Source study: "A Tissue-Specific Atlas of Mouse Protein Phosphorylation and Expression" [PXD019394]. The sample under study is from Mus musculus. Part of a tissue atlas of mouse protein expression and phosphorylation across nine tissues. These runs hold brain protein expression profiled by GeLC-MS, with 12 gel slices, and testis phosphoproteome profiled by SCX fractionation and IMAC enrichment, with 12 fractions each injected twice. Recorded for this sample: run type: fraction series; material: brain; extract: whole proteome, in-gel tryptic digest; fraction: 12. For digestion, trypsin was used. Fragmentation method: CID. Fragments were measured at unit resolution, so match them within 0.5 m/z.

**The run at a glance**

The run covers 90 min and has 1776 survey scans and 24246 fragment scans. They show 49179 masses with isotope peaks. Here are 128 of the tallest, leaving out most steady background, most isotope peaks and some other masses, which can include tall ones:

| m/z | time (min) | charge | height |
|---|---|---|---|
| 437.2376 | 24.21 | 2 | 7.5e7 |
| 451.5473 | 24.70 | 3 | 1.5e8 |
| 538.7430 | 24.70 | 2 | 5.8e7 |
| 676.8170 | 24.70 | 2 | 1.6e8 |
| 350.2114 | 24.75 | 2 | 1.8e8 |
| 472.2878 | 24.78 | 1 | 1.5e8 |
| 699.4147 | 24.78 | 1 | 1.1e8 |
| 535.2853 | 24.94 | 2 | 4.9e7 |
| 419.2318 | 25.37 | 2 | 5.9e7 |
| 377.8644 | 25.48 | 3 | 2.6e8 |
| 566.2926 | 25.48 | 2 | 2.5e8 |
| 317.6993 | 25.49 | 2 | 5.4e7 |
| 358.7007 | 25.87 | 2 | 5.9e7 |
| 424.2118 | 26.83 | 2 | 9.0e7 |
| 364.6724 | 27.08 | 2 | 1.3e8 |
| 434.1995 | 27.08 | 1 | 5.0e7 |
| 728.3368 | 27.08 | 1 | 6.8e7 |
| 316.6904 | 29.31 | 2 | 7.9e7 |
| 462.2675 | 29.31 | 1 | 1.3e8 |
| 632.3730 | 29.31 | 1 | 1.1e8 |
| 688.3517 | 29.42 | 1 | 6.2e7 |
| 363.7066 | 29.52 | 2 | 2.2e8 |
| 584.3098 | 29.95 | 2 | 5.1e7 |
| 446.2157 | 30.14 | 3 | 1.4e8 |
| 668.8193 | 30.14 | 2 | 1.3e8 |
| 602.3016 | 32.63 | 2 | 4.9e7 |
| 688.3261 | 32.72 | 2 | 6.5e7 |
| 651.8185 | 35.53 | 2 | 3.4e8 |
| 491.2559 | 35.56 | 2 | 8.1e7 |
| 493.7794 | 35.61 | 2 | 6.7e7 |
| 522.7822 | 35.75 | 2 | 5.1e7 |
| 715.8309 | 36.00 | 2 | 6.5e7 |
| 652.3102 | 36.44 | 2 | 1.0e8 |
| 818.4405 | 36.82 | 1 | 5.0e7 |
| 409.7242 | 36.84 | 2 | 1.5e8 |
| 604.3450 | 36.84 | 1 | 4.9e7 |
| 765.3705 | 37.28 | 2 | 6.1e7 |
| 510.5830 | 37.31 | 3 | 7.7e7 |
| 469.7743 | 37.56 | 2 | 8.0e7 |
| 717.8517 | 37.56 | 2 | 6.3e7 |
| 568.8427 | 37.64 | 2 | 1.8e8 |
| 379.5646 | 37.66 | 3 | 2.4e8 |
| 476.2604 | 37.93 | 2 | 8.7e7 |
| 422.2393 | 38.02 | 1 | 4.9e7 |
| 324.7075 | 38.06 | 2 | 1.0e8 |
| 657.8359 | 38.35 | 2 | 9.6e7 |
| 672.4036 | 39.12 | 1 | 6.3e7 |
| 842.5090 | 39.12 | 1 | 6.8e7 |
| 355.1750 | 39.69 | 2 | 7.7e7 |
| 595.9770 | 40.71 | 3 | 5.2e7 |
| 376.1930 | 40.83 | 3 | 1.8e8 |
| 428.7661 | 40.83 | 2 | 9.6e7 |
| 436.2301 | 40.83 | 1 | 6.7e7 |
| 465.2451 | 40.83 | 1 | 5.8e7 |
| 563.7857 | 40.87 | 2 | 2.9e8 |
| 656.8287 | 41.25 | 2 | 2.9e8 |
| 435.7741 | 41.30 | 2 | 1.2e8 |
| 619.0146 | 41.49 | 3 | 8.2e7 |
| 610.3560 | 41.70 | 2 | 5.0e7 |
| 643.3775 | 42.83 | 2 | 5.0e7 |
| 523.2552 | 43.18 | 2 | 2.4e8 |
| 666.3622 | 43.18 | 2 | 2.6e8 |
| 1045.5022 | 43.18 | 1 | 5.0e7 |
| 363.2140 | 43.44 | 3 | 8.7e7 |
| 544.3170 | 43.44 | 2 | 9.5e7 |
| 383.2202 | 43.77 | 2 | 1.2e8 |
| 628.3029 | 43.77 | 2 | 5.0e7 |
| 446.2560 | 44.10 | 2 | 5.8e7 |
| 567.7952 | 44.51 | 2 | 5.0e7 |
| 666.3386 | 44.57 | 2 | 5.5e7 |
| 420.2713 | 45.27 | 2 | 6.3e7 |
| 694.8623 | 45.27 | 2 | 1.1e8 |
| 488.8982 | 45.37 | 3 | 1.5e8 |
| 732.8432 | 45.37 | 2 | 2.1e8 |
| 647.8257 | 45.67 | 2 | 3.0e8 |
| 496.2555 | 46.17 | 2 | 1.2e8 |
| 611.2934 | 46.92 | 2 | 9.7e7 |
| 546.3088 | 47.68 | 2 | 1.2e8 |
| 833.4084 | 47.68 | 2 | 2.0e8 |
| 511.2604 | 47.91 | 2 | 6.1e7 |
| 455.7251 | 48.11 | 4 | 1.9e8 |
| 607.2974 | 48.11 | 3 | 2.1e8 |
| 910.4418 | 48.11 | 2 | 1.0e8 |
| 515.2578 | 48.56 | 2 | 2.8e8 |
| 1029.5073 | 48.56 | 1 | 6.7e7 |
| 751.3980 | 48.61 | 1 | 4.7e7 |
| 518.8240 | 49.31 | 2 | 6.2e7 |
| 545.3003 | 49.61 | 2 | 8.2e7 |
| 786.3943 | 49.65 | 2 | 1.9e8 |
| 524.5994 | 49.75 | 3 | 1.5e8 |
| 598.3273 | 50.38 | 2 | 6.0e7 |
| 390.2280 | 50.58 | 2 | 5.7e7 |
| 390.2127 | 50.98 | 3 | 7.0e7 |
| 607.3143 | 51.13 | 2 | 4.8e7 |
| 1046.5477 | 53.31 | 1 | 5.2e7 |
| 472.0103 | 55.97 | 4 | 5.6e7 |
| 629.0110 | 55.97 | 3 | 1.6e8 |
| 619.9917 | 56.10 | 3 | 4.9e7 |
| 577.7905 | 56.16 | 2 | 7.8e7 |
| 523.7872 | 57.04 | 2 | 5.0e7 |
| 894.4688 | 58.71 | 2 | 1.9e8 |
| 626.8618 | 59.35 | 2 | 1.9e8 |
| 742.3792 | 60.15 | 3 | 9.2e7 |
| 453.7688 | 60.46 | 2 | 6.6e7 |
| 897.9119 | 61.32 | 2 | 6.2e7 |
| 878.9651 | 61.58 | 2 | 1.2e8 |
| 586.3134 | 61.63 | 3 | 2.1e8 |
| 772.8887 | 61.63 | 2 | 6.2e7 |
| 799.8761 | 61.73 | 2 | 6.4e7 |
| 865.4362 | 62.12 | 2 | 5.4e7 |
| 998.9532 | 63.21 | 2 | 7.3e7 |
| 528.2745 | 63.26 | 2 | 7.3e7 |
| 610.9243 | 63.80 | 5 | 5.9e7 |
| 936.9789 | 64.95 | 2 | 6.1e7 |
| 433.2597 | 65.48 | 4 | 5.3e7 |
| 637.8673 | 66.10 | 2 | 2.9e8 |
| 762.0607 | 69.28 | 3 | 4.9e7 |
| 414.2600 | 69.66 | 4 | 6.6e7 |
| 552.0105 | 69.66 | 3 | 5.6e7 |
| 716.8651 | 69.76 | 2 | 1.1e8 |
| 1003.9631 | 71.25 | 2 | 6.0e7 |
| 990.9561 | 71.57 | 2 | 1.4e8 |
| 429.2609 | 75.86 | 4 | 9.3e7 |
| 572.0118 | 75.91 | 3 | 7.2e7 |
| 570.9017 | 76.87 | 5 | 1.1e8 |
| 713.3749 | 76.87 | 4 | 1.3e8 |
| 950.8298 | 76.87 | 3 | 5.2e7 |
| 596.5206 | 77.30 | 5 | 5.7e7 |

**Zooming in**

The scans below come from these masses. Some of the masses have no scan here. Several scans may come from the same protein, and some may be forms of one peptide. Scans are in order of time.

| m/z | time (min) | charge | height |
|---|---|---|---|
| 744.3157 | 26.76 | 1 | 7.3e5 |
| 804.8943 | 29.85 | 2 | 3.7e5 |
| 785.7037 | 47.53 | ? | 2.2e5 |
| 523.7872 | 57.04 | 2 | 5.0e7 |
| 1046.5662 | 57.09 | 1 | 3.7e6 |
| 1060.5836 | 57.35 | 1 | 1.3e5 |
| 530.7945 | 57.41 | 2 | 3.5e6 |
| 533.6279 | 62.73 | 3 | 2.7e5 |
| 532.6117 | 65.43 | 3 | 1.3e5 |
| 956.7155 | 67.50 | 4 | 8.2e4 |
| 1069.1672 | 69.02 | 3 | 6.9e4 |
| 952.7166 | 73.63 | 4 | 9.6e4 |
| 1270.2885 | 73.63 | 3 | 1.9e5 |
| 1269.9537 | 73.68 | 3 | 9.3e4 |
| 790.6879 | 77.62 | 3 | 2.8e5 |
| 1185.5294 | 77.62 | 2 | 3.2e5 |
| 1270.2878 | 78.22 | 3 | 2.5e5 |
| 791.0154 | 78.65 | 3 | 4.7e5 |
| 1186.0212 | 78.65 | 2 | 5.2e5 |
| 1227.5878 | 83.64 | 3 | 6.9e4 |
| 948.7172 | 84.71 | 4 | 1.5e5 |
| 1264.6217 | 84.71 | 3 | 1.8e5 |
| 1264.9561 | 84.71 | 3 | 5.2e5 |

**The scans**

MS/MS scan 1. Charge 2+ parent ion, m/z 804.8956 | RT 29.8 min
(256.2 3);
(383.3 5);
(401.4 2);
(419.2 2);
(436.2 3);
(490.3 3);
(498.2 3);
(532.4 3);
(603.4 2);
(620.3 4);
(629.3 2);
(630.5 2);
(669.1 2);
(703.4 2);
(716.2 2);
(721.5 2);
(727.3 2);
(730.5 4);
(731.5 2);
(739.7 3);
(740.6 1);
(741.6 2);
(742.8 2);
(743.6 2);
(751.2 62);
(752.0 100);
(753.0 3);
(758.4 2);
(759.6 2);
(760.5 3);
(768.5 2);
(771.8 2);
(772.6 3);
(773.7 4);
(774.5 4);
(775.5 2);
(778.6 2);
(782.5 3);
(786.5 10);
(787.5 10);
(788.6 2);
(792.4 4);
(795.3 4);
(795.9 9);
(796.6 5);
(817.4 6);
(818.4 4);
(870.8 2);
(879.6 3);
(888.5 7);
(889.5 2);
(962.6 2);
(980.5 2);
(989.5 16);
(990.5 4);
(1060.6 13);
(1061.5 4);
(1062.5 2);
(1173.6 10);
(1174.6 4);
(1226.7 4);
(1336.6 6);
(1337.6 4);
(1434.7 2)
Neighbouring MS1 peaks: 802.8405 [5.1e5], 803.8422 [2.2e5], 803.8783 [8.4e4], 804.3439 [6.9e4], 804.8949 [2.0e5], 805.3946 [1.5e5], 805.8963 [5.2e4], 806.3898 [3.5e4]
Ion assignments: b2-NH3 at 256.2, y3 at 383.3, b3 at 436.2, y4 at 498.2, b4-NH3 at 532.4, b5-NH3 at 603.4, b5 at 620.3, y5 at 629.3, y12²⁺ at 669.1, b6-H2O at 703.4, b6 at 721.5, y6 at 730.5, y6 13C at 731.5, b7-H2O at 774.5, b7 at 792.4, prec-H2O²⁺ at 795.9, y7 at 817.4, y7 13C at 818.4, b8 at 879.6, y8 at 888.5, y8 13C at 889.5, b9-H2O at 962.6, b9 at 980.5, y9 at 989.5, y9 13C at 990.5, y10 at 1060.6, y10 13C at 1061.5, y11 at 1173.6, y11 13C at 1174.6, b11 at 1226.7, y12 at 1336.6, y12 13C at 1337.6, b13 at 1434.7
Call: (cam)-SKYLATASTMDHAR [55%]; alternatively SK(cam)YLATASTMDHAR [20%]; alternatively other [25%]
The site of the modification is ambiguous.

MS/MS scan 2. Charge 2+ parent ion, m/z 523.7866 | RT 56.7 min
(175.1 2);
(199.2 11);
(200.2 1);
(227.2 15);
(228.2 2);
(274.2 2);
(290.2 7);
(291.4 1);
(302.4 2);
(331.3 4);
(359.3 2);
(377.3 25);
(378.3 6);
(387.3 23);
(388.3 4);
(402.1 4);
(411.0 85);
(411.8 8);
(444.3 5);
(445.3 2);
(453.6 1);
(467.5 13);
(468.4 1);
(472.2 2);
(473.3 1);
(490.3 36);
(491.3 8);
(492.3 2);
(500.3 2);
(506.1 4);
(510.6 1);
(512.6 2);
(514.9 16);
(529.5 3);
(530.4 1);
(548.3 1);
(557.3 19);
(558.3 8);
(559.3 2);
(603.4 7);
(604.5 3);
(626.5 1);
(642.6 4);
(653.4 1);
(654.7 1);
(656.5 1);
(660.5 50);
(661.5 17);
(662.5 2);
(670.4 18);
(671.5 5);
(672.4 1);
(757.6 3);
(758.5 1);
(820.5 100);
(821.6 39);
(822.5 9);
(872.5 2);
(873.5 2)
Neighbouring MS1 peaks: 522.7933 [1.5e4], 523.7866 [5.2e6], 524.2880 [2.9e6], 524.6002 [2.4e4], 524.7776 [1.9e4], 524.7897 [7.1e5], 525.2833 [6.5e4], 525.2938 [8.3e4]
Ion assignments: a2 at 199.2, b2 at 227.2, y2 at 290.2, y3 at 377.3, y3 13C at 378.3, b3 at 387.3, b3 13C at 388.3, y7²⁺ at 411.0, b4 at 444.3, b4 13C at 445.3, y8²⁺ at 467.5, y4 at 490.3, y4 13C at 491.3, prec-H2O²⁺ at 514.9, a5 at 529.5, b5 at 557.3, b5 13C at 558.3, y5 at 603.4, y5 13C at 604.5, y6 at 660.5, y6 13C at 661.5, b6 at 670.4, b6 13C at 671.5, b7 at 757.6, b7 13C at 758.5, y7 at 820.5, y7 13C at 821.6
Call: LLC(cam)GLLSDR [99%]

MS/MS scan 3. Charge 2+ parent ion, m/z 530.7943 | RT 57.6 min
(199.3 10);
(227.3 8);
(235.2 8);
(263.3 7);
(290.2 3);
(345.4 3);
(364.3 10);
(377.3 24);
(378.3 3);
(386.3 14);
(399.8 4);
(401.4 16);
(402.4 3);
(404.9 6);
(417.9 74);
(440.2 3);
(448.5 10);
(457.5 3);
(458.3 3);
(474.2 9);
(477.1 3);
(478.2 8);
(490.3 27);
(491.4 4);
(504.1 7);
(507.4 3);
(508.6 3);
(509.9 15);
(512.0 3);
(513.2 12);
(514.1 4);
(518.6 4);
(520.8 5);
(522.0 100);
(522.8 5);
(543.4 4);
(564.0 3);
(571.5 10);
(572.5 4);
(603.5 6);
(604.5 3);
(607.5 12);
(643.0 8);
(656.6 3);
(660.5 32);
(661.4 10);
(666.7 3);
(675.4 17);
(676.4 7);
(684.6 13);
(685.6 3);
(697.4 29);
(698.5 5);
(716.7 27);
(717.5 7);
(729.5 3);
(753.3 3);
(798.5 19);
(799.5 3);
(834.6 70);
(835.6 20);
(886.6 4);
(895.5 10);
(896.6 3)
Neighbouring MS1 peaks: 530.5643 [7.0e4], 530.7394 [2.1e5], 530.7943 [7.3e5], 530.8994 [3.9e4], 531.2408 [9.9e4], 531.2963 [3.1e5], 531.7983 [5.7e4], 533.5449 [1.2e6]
Against scan 2, the neutral mass is about 14.02 Da heavier. The peaks in common include scan 2's b2, y2, y3, y4, y5 and y6. Moved by the same mass, divided by the ion's charge: that scan's b3 to 401.4, b5 to 571.5, b6 to 684.6, y7 to 834.6, y7²⁺ to 417.9.
Ion assignments: a2 at 199.3, b2 at 227.3, y2 at 290.2, y3 at 377.3, y3 13C at 378.3, b3 at 401.4, b3 13C at 402.4, y7²⁺ at 417.9, y4 at 490.3, y4 13C at 491.4, prec-H2O²⁺ at 522.0, b5 at 571.5, b5 13C at 572.5, y5 at 603.5, y5 13C at 604.5, y6 at 660.5, y6 13C at 661.4, b6 at 684.6, b6 13C at 685.6, y7 at 834.6, y7 13C at 835.6, b8 at 886.6
Call: LLC(pam)GLLSDR [90%]

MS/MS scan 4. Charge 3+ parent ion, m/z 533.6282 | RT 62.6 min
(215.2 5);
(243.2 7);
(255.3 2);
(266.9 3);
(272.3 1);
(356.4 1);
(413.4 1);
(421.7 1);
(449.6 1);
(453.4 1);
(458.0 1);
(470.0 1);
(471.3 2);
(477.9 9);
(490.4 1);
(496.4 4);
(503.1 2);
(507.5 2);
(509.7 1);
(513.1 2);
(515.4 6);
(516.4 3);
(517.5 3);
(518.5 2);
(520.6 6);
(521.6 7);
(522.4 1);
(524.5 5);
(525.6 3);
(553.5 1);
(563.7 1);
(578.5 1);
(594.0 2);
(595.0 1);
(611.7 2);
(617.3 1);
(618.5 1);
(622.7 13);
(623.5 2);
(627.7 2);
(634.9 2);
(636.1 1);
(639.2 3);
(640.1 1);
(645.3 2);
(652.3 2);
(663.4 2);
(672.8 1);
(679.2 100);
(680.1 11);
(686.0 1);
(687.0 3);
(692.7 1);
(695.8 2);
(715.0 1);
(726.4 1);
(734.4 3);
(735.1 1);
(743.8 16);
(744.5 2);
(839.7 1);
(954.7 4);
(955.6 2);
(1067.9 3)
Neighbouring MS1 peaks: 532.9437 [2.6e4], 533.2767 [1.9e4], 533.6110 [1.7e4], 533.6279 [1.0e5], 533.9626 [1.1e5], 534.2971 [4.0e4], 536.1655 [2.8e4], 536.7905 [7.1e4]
Ion assignments: a2 at 215.2, b2 at 243.2, y4²⁺ at 266.9, b8²⁺ at 477.9, y4-NH3 at 515.4, y4-NH3 13C at 516.4, y9²⁺ at 594.0, y10²⁺ at 622.7, b6 at 663.4, y11²⁺ at 679.2, y12²⁺ at 743.8, b8 at 954.7, b8 13C at 955.6, b9 at 1067.9
Call: IEIGLHYQIPYPR [99%]

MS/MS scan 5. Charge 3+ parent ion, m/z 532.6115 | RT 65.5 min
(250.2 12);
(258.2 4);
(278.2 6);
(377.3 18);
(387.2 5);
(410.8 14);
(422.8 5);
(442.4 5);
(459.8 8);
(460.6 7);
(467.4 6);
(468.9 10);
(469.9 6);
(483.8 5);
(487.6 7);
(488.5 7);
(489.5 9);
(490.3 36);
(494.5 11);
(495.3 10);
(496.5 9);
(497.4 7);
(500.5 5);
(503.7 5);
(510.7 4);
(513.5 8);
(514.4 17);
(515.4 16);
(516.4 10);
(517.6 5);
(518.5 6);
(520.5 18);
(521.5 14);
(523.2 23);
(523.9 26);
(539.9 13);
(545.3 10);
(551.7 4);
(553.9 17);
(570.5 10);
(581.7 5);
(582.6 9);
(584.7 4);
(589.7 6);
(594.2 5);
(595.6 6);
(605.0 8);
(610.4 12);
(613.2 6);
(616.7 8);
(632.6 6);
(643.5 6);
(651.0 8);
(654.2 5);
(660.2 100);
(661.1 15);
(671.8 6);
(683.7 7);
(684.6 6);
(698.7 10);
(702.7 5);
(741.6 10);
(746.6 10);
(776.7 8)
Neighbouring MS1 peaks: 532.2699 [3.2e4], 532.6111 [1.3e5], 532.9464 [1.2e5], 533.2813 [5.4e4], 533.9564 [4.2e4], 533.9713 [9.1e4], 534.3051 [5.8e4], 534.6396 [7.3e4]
Relative to scan 2, the neutral mass is about 549.25 Da heavier. Shared peaks include scan 2's y3, y4, y7²⁺ and y8²⁺.
Ion assignments: a2 at 250.2, b2 at 278.2, y3 at 377.3, y7²⁺ at 410.8, b7-H2O²⁺ at 459.8, y8²⁺ at 467.4, b7²⁺ at 468.9, y4 at 490.3, y9²⁺ at 523.9, b9²⁺ at 553.9, b10²⁺ at 610.4, y11²⁺ at 660.2, y12²⁺ at 741.6
Call: NYSK(cam)LLC(cam)GLLSDR [80%]; alternatively (cam)-NYSKLLC(cam)GLLSDR [5%]; alternatively other [15%]
The site of the modification is ambiguous.

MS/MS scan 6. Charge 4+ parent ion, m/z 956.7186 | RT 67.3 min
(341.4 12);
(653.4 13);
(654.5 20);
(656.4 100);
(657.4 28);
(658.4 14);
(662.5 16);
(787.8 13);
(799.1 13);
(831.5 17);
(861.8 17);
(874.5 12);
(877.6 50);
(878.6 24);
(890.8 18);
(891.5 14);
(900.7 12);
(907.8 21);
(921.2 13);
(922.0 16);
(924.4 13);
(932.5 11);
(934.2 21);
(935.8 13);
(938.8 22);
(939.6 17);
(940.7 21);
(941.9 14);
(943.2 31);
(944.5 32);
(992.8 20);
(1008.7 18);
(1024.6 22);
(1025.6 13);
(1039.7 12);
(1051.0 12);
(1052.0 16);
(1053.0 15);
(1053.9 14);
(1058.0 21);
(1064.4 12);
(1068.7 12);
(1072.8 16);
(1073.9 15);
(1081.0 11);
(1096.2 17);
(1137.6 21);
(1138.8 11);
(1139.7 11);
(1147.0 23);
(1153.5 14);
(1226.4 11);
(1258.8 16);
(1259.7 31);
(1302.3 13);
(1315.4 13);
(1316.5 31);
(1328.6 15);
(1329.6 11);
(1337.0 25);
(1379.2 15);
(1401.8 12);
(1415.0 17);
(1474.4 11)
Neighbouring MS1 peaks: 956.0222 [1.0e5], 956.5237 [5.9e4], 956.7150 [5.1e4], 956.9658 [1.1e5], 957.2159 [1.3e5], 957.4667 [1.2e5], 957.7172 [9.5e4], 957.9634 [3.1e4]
Ion assignments: y3 at 341.4, b6 at 656.4, b6 13C at 657.4, y12²⁺ at 662.5, y8 at 877.6, y8 13C at 878.6, y16²⁺ at 921.2, b16-H2O²⁺ at 934.2, b16²⁺ at 943.2, b17²⁺ at 992.8, y9 at 1024.6, y9 13C at 1025.6, y18²⁺ at 1052.0, b10 at 1068.7, b18²⁺ at 1072.8, y10 at 1153.5, b25²⁺ at 1474.4
Call: KAEEVVPPAM(ox)YQFSQYVC(cam)QQTGLEM(ox)PQLPTPPK [90%]

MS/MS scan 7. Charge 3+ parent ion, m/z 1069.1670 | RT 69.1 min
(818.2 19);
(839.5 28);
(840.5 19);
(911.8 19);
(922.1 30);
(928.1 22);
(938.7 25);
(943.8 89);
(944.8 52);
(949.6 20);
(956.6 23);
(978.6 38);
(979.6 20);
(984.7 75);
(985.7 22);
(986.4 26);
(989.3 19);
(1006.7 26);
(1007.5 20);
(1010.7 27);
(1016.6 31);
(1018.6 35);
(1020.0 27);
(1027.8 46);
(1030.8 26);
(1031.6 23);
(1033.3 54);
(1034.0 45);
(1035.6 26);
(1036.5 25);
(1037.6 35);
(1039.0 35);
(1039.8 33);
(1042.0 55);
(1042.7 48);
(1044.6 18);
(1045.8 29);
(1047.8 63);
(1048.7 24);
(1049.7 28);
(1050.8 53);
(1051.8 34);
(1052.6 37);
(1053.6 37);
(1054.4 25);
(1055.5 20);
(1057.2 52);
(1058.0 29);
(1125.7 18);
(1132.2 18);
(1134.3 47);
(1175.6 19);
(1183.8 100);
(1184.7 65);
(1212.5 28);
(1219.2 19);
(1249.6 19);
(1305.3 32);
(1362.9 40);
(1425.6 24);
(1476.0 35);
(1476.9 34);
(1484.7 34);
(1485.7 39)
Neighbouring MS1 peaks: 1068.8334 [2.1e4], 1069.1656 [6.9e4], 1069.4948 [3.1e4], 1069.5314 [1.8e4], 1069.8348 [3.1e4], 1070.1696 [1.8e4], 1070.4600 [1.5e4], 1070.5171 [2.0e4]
Ion assignments: y8 at 839.5, y8 13C at 840.5, b15²⁺ at 949.6, b16²⁺ at 1006.7, b27³⁺ at 1039.8, b17²⁺ at 1042.0, y10 at 1052.6, b19-H2O²⁺ at 1125.7, b21²⁺ at 1212.5, b23²⁺ at 1362.9
Call: LHISPDRVYIN(deam)YYDM(ox)NAANVGWNGSTFA [40%]; alternatively LHISPDRVYINYYDM(ox)NAANVGWNGSTFA isolated at M+1 [10%]; alternatively LHISPDRVYINYYDM(ox)N(deam)AANVGWNGSTFA [10%]; alternatively LHISPDRVYINYYDM(ox)NAANVGWN(deam)GSTFA [5%]; alternatively other [35%]

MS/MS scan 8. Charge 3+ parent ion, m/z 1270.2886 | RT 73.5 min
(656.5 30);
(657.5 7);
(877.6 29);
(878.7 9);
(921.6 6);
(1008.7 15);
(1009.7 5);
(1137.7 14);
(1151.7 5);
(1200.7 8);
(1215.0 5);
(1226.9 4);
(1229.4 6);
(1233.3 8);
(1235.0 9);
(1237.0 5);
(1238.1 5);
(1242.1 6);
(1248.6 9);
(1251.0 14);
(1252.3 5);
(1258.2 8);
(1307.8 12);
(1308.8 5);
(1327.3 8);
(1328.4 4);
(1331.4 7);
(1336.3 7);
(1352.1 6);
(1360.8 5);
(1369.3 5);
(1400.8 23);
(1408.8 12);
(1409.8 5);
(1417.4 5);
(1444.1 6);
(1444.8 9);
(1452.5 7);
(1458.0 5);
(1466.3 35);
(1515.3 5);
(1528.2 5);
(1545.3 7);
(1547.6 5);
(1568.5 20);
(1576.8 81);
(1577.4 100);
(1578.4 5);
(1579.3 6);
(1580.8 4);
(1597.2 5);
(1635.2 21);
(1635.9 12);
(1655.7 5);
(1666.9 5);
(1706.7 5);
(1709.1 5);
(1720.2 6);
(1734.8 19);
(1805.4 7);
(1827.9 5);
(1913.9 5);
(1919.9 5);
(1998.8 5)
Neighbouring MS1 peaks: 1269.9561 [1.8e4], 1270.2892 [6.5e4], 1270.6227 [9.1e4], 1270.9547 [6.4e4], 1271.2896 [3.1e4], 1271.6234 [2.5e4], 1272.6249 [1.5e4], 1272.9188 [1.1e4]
Ion assignments: b6 at 656.5, b6 13C at 657.5, y8 at 877.6, y8 13C at 878.7, b9 at 921.6, y9 at 1008.7, y9 13C at 1009.7, y10 at 1137.7, y20²⁺ at 1151.7, b20²⁺ at 1200.7, b21²⁺ at 1251.0, y12 at 1307.8, y12 13C at 1308.8, b23-H2O²⁺ at 1327.3, b23²⁺ at 1336.3, b24²⁺ at 1400.8, y13 at 1408.8, y13 13C at 1409.8, b25²⁺ at 1466.3, y27²⁺ at 1576.8, b28²⁺ at 1635.2, y29-H2O²⁺ at 1666.9, b30²⁺ at 1734.8
Call: KAEEVVPPAM(ox)YQFSQYVC(cam)QQTGLEMPQLPTPPK isolated at M+1 [90%]

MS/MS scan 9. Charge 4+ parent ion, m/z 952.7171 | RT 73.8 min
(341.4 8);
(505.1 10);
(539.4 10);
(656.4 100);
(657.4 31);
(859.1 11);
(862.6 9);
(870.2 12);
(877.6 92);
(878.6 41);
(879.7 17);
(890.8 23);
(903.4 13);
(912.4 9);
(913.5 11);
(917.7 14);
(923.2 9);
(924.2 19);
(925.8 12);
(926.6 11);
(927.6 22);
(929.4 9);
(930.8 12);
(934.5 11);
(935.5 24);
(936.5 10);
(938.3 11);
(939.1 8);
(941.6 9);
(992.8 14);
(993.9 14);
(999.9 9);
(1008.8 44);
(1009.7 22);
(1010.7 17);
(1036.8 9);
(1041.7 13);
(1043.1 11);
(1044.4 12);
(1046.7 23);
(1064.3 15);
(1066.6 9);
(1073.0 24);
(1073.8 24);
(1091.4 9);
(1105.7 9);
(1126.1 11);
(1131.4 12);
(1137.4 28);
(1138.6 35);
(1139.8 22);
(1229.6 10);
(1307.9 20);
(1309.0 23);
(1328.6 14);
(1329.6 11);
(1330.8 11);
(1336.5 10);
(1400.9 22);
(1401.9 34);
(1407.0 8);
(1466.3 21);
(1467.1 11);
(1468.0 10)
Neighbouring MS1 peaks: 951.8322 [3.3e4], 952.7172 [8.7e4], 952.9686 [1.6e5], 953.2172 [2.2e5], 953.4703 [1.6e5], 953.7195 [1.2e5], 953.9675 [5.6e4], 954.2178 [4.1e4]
Against scan 6, the neutral mass is about 16.01 Da lighter. The peaks in common include scan 6's b6, b17²⁺, b18²⁺, y3 and y8. Shifted by that mass, divided by the ion's charge: scan 6's b25²⁺ to 1466.3, y9 to 1008.8, y18²⁺ to 1044.4.
Ion assignments: y3 at 341.4, y9²⁺ at 505.1, y5 at 539.4, b6 at 656.4, b6 13C at 657.4, y8 at 877.6, y8 13C at 878.6, b17²⁺ at 992.8, y9 at 1008.8, y9 13C at 1009.7, y18²⁺ at 1044.4, b18²⁺ at 1073.0, y12 at 1307.9, b23²⁺ at 1336.5, b24²⁺ at 1400.9, b25²⁺ at 1466.3
Call: KAEEVVPPAM(ox)YQFSQYVC(cam)QQTGLEMPQLPTPPK [90%]

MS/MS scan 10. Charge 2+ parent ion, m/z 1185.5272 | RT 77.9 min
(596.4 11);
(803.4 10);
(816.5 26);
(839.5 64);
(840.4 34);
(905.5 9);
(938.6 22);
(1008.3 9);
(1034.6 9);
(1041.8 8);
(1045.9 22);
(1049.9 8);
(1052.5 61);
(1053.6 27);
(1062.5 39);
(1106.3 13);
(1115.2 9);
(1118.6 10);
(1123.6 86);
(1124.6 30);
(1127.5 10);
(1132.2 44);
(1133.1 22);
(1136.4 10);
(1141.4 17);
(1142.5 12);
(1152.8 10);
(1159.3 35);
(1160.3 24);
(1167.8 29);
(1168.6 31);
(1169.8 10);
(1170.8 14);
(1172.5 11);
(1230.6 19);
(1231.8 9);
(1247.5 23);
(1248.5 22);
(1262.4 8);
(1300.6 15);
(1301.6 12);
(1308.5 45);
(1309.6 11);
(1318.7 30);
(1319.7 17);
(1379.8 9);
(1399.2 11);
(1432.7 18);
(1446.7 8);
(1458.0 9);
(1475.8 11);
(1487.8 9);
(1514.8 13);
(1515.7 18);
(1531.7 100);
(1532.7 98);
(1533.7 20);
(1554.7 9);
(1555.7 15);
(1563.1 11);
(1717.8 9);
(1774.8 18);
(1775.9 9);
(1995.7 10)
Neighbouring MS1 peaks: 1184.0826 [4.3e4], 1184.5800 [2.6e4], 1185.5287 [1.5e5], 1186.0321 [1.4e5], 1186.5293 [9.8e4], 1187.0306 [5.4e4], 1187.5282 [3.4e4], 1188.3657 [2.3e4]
Ion assignments: y6 at 596.4, b6 at 816.5, y8 at 839.5, y8 13C at 840.4, y9 at 938.6, a8 or y10-H2O at 1034.6, y10 at 1052.5, y10 13C at 1053.6, b8 at 1062.5, y11 at 1123.6, y11 13C at 1124.6, b10-NH3 at 1230.6, b10 at 1247.5, b10 13C at 1248.5, b11-H2O at 1300.6, y13 at 1308.5, y13 13C at 1309.6, b11 at 1318.7, b11 13C at 1319.7, b12 at 1432.7, b13-NH3 at 1514.8, b13 at 1531.7, b13 13C at 1532.7, y15 at 1554.7, y16 at 1717.8, b15 at 1774.8, b15 13C at 1775.9
Call: VYINYYDMNAANVGWNGSTFA [90%]

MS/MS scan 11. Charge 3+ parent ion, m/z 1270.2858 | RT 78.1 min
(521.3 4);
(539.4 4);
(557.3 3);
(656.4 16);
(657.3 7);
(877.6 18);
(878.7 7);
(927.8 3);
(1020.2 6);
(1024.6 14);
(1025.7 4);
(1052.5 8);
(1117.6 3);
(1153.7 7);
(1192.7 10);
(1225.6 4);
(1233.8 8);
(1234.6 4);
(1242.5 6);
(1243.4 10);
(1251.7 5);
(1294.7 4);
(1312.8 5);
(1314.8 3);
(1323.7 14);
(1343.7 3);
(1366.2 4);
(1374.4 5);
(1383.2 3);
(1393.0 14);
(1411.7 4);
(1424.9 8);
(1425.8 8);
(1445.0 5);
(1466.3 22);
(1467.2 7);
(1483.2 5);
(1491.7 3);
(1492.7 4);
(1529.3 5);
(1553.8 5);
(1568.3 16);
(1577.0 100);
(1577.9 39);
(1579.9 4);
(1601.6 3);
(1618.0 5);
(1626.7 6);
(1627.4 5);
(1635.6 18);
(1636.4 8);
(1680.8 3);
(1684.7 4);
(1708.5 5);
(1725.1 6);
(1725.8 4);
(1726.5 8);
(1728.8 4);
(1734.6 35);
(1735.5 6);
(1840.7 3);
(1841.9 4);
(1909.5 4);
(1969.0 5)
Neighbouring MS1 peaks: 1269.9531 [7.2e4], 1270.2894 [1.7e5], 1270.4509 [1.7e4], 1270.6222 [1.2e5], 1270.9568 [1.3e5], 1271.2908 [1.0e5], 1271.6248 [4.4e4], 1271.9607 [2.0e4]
Ion assignments: b5 at 557.3, b6 at 656.4, b6 13C at 657.3, y8 at 877.6, y8 13C at 878.7, y9 at 1024.6, y9 13C at 1025.7, y10 at 1153.7, y21²⁺ at 1233.8, b21²⁺ at 1243.4, y12 at 1323.7, b12 at 1343.7, b24²⁺ at 1393.0, y13 at 1424.9, y13 13C at 1425.8, y24²⁺ at 1445.0, y14 at 1553.8, y27-H2O²⁺ at 1568.3, y27²⁺ at 1577.0, b28²⁺ at 1635.6, b30²⁺ at 1734.6, y16 at 1841.9
Call: KAEEVVPPAMYQFSQYVC(cam)QQ(deam)TGLEM(ox)PQLPTPPK [40%]; alternatively KAEEVVPPAMYQFSQ(deam)YVC(cam)QQTGLEM(ox)PQLPTPPK [25%]; alternatively KAEEVVPPAMYQ(deam)FSQYVC(cam)QQTGLEM(ox)PQLPTPPK [10%]; alternatively KAEEVVPPAMYQFSQYVC(cam)QQTGLEM(ox)PQLPTPPK isolated at M+1 [10%]; alternatively other [15%]

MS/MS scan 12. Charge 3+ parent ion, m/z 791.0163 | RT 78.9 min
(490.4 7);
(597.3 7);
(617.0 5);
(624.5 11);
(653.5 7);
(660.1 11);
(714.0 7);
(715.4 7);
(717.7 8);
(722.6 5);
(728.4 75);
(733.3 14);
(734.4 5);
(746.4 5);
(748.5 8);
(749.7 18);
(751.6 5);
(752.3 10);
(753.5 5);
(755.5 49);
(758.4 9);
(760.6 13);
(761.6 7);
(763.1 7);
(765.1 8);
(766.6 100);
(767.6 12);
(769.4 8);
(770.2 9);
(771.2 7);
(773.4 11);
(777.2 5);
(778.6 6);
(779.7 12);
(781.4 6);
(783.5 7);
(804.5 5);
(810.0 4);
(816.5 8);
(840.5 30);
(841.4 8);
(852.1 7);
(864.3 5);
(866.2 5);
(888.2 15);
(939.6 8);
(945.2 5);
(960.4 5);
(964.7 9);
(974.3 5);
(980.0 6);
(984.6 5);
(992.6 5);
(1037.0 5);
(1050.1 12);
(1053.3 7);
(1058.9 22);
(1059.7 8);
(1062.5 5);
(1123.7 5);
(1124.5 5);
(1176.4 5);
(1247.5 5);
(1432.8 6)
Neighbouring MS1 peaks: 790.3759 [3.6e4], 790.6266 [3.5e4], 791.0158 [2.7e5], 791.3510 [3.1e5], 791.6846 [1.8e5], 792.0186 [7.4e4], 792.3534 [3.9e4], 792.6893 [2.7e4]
Compared with scan 10, the neutral mass is about 0.99 Da heavier. Recurring here: that scan's b6, b8, b10 and b12.
Ion assignments: b4 at 490.4, y6 at 597.3, b10²⁺ at 624.5, b5 at 653.5, b11²⁺ at 660.1, b13²⁺ at 766.6, y7 at 783.5, b6 at 816.5, y8 at 840.5, y8 13C at 841.4, b15²⁺ at 888.2, y10 at 1053.3, b19-H2O²⁺ at 1058.9, b8 at 1062.5, b9 at 1176.4, b10 at 1247.5, b12 at 1432.8
Call: VYINYYDMNAANVGWN(deam)GSTFA [95%]

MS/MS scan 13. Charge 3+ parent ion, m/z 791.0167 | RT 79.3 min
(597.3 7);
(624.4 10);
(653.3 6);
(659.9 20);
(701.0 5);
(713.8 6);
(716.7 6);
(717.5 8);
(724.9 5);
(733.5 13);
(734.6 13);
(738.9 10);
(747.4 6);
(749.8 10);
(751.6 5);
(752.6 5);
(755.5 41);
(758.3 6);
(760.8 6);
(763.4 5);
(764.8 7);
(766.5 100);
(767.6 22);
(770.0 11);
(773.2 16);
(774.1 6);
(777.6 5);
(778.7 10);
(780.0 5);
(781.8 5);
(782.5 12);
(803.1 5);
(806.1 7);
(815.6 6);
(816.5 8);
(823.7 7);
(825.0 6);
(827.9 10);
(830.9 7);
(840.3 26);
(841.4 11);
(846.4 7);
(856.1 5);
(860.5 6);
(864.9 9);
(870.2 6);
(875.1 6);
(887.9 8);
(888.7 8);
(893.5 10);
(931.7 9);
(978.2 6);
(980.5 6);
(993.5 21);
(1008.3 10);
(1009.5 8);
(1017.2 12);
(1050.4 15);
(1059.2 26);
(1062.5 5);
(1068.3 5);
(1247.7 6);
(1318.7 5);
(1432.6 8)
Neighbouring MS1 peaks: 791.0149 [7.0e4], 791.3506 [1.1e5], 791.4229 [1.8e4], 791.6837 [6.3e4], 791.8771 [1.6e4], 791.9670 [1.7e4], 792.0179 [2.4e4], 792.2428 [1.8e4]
Same precursor as scan 12 and at about the same time. Shared peaks include that scan's b10, b10²⁺, b11²⁺, b12, b13²⁺, b15²⁺, y6 and y8.
Ion assignments: y6 at 597.3, b10²⁺ at 624.4, b5 at 653.3, b11²⁺ at 659.9, b13²⁺ at 766.5, b6 at 816.5, y8 at 840.3, y8 13C at 841.4, b15²⁺ at 887.9, b7 at 931.7, b19-H2O²⁺ at 1059.2, b8 at 1062.5, b10 at 1247.7, b11 at 1318.7, b12 at 1432.6
Call: VYINYYDMNAANVGWN(deam)GSTFA [85%]; alternatively other [15%]

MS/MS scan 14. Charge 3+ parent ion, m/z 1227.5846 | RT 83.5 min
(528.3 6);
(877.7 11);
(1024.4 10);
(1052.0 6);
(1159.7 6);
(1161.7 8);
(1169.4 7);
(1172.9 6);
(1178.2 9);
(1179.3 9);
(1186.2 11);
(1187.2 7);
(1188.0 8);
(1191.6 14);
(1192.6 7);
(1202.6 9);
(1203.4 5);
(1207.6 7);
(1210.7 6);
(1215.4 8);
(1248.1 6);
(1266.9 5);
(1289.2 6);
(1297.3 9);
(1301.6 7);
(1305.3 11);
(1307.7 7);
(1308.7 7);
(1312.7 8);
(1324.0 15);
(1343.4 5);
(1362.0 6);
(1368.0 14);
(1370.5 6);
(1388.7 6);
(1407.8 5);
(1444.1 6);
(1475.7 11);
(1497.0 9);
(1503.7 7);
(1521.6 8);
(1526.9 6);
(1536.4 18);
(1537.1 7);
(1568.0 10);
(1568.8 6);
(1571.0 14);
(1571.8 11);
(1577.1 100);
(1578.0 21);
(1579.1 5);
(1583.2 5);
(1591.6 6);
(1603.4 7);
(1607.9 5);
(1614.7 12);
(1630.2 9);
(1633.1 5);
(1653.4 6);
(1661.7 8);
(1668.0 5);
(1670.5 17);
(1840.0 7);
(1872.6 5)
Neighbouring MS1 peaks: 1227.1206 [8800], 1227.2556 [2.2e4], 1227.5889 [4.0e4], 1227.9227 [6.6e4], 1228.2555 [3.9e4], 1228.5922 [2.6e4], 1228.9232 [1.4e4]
Ion assignments: b5 at 528.3, y8 at 877.7, y9 at 1024.4, y20²⁺ at 1159.7, y11 at 1266.9, y22²⁺ at 1297.3, y12 at 1324.0, y27-H2O²⁺ at 1568.0, y27²⁺ at 1577.1, b29-H2O²⁺ at 1661.7, b29²⁺ at 1670.5, b16 at 1840.0
Call: AEEVVPPAMYQFSQYVC(cam)QQTGLEM(ox)PQLPTPPK isolated at M+1 [90%]

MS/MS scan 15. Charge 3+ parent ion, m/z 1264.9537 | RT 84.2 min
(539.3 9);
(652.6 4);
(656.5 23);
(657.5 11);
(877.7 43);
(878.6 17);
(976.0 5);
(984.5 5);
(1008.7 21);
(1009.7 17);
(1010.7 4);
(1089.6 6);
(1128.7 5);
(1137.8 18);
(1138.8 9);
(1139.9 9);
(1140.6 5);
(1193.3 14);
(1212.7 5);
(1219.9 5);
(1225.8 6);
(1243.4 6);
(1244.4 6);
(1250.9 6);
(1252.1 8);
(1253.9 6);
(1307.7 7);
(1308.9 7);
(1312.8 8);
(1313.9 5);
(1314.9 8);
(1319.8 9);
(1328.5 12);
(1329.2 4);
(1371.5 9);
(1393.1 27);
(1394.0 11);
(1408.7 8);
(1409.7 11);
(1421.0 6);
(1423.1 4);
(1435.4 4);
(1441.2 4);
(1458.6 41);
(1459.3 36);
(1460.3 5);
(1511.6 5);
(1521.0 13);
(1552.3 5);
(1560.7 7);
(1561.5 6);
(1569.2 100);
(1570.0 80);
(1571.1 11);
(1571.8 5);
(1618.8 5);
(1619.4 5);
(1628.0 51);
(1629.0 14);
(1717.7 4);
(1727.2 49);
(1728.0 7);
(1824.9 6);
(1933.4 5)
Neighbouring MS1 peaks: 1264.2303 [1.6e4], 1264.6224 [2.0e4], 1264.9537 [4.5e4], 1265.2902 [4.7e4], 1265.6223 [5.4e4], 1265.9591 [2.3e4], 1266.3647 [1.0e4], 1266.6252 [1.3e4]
Ion assignments: y5 or b5-H2O at 539.3, y6 at 652.6, b6 at 656.5, b6 13C at 657.5, y8 at 877.7, y8 13C at 878.6, b17²⁺ at 984.5, y9 at 1008.7, y9 13C at 1009.7, b19²⁺ at 1128.7, y10 at 1137.8, y10 13C at 1138.8, b20²⁺ at 1193.3, y21²⁺ at 1225.8, y11 at 1250.9, y12 at 1307.7, b23-H2O²⁺ at 1319.8, b23²⁺ at 1328.5, y23²⁺ at 1371.5, b24²⁺ at 1393.1, y13 at 1408.7, b25²⁺ at 1458.6, y26²⁺ or y14-NH3 at 1521.0, y27²⁺ at 1569.2, b28²⁺ at 1628.0, b30²⁺ at 1727.2
Call: KAEEVVPPAMYQFSQYVC(cam)QQ(deam)TGLEMPQLPTPPK [30%]; alternatively KAEEVVPPAMYQFSQ(deam)YVC(cam)QQTGLEMPQLPTPPK [25%]; alternatively KAEEVVPPAMYQFSQYVC(cam)Q(deam)QTGLEMPQLPTPPK [20%]; alternatively KAEEVVPPAMYQ(deam)FSQYVC(cam)QQTGLEMPQLPTPPK [20%]
The site of the modification is ambiguous.

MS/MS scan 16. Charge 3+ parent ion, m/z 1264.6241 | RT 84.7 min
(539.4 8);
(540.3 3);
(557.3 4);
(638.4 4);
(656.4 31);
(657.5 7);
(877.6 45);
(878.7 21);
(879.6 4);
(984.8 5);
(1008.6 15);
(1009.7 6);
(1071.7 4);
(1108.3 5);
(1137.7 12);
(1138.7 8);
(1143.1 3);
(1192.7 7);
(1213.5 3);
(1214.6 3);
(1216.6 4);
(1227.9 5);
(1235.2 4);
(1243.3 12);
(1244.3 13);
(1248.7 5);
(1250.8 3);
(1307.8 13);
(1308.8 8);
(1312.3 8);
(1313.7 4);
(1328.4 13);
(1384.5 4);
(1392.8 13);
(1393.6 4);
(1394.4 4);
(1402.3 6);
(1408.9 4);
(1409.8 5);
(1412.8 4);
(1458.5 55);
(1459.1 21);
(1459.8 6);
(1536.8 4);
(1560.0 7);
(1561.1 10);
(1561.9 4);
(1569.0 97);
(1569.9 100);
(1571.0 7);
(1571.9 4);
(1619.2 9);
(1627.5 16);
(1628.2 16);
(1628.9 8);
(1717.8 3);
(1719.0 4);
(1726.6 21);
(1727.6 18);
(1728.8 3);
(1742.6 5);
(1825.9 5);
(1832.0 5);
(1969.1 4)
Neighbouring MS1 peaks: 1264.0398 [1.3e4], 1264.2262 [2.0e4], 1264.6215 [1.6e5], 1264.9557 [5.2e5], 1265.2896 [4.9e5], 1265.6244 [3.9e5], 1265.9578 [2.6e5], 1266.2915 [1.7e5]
Against scan 9, the neutral mass is about 15.99 Da lighter. Shared peaks include scan 9's b6, y5, y8, y9 and y12. Moved by the same mass, divided by the ion's charge: that scan's b17²⁺ to 984.8, b23²⁺ to 1328.4, b24²⁺ to 1392.8, b25²⁺ to 1458.5.
Ion assignments: y5 at 539.4, b5 at 557.3, b6-H2O at 638.4, b6 at 656.4, b6 13C at 657.5, y8 at 877.6, y8 13C at 878.7, b17²⁺ at 984.8, y9 at 1008.6, y9 13C at 1009.7, y19²⁺ at 1108.3, y10 at 1137.7, y10 13C at 1138.7, b20²⁺ at 1192.7, b21²⁺ at 1243.3, y11 at 1250.8, y12 at 1307.8, y12 13C at 1308.8, b23²⁺ at 1328.4, b24²⁺ at 1392.8, y13 at 1408.9, b25²⁺ at 1458.5, y14 at 1536.8, y27²⁺ at 1569.0, b28²⁺ at 1627.5, b30²⁺ at 1726.6
Call: KAEEVVPPAMYQFSQYVC(cam)QQTGLEMPQLPTPPK [90%]

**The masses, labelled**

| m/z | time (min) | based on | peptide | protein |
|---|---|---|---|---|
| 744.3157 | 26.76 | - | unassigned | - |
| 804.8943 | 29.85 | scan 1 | (cam)-SKYLATASTMDHAR (uncertain) | Mbp (or a close relative), if the peptide is right |
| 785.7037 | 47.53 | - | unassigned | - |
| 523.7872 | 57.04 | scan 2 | LLC(cam)GLLSDR | Mif |
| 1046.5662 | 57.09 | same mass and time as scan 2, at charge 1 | LLC(cam)GLLSDR | Mif |
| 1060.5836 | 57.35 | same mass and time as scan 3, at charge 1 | LLC(pam)GLLSDR | Mif |
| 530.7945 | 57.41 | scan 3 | LLC(pam)GLLSDR | Mif |
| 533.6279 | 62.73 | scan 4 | IEIGLHYQIPYPR | Lyrm1 |
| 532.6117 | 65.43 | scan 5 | NYSK(cam)LLC(cam)GLLSDR (site uncertain) | Mif |
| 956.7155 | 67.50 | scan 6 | KAEEVVPPAM(ox)YQFSQYVC(cam)QQTGLEM(ox)PQLPTPPK | Micos13 |
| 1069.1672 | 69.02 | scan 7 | LHISPDRVYIN(deam)YYDM(ox)NAANVGWNGSTFA (only a guess) | Mif, if the peptide is right |
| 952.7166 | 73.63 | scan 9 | KAEEVVPPAM(ox)YQFSQYVC(cam)QQTGLEMPQLPTPPK | Micos13 |
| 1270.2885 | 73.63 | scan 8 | KAEEVVPPAM(ox)YQFSQYVC(cam)QQTGLEMPQLPTPPK isolated at M+1 | Micos13 |
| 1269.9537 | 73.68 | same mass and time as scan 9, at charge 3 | KAEEVVPPAM(ox)YQFSQYVC(cam)QQTGLEMPQLPTPPK | Micos13 |
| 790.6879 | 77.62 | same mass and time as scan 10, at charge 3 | VYINYYDMNAANVGWNGSTFA | Mif |
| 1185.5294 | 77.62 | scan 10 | VYINYYDMNAANVGWNGSTFA | Mif |
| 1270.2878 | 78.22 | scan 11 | KAEEVVPPAMYQFSQYVC(cam)QQ(deam)TGLEM(ox)PQLPTPPK (modification uncertain) | Micos13 |
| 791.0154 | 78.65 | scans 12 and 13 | VYINYYDMNAANVGWN(deam)GSTFA | Mif |
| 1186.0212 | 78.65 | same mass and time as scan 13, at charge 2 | VYINYYDMNAANVGWN(deam)GSTFA | Mif |
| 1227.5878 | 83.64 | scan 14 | AEEVVPPAMYQFSQYVC(cam)QQTGLEM(ox)PQLPTPPK isolated at M+1 | Micos13 |
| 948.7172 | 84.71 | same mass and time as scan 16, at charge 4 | KAEEVVPPAMYQFSQYVC(cam)QQTGLEMPQLPTPPK | Micos13 |
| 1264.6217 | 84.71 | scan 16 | KAEEVVPPAMYQFSQYVC(cam)QQTGLEMPQLPTPPK | Micos13 |
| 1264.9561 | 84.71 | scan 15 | KAEEVVPPAMYQFSQYVC(cam)QQ(deam)TGLEMPQLPTPPK (site uncertain) | Micos13 |

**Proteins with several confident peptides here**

- Scans 2, 3, 5, 10, 12 and 13: 3 peptides of Macrophage migration inhibitory factor (Mif, P34884). These scans cover residues 75-87 and 95-115 of its 115 residues. Scan 7 may belong here too.
- Scans 6, 8, 9, 11, 14, 15 and 16: 2 peptides of MICOS complex subunit MIC13 (Micos13, Q8R404). These scans cover residues 43-75 of its 119 residues.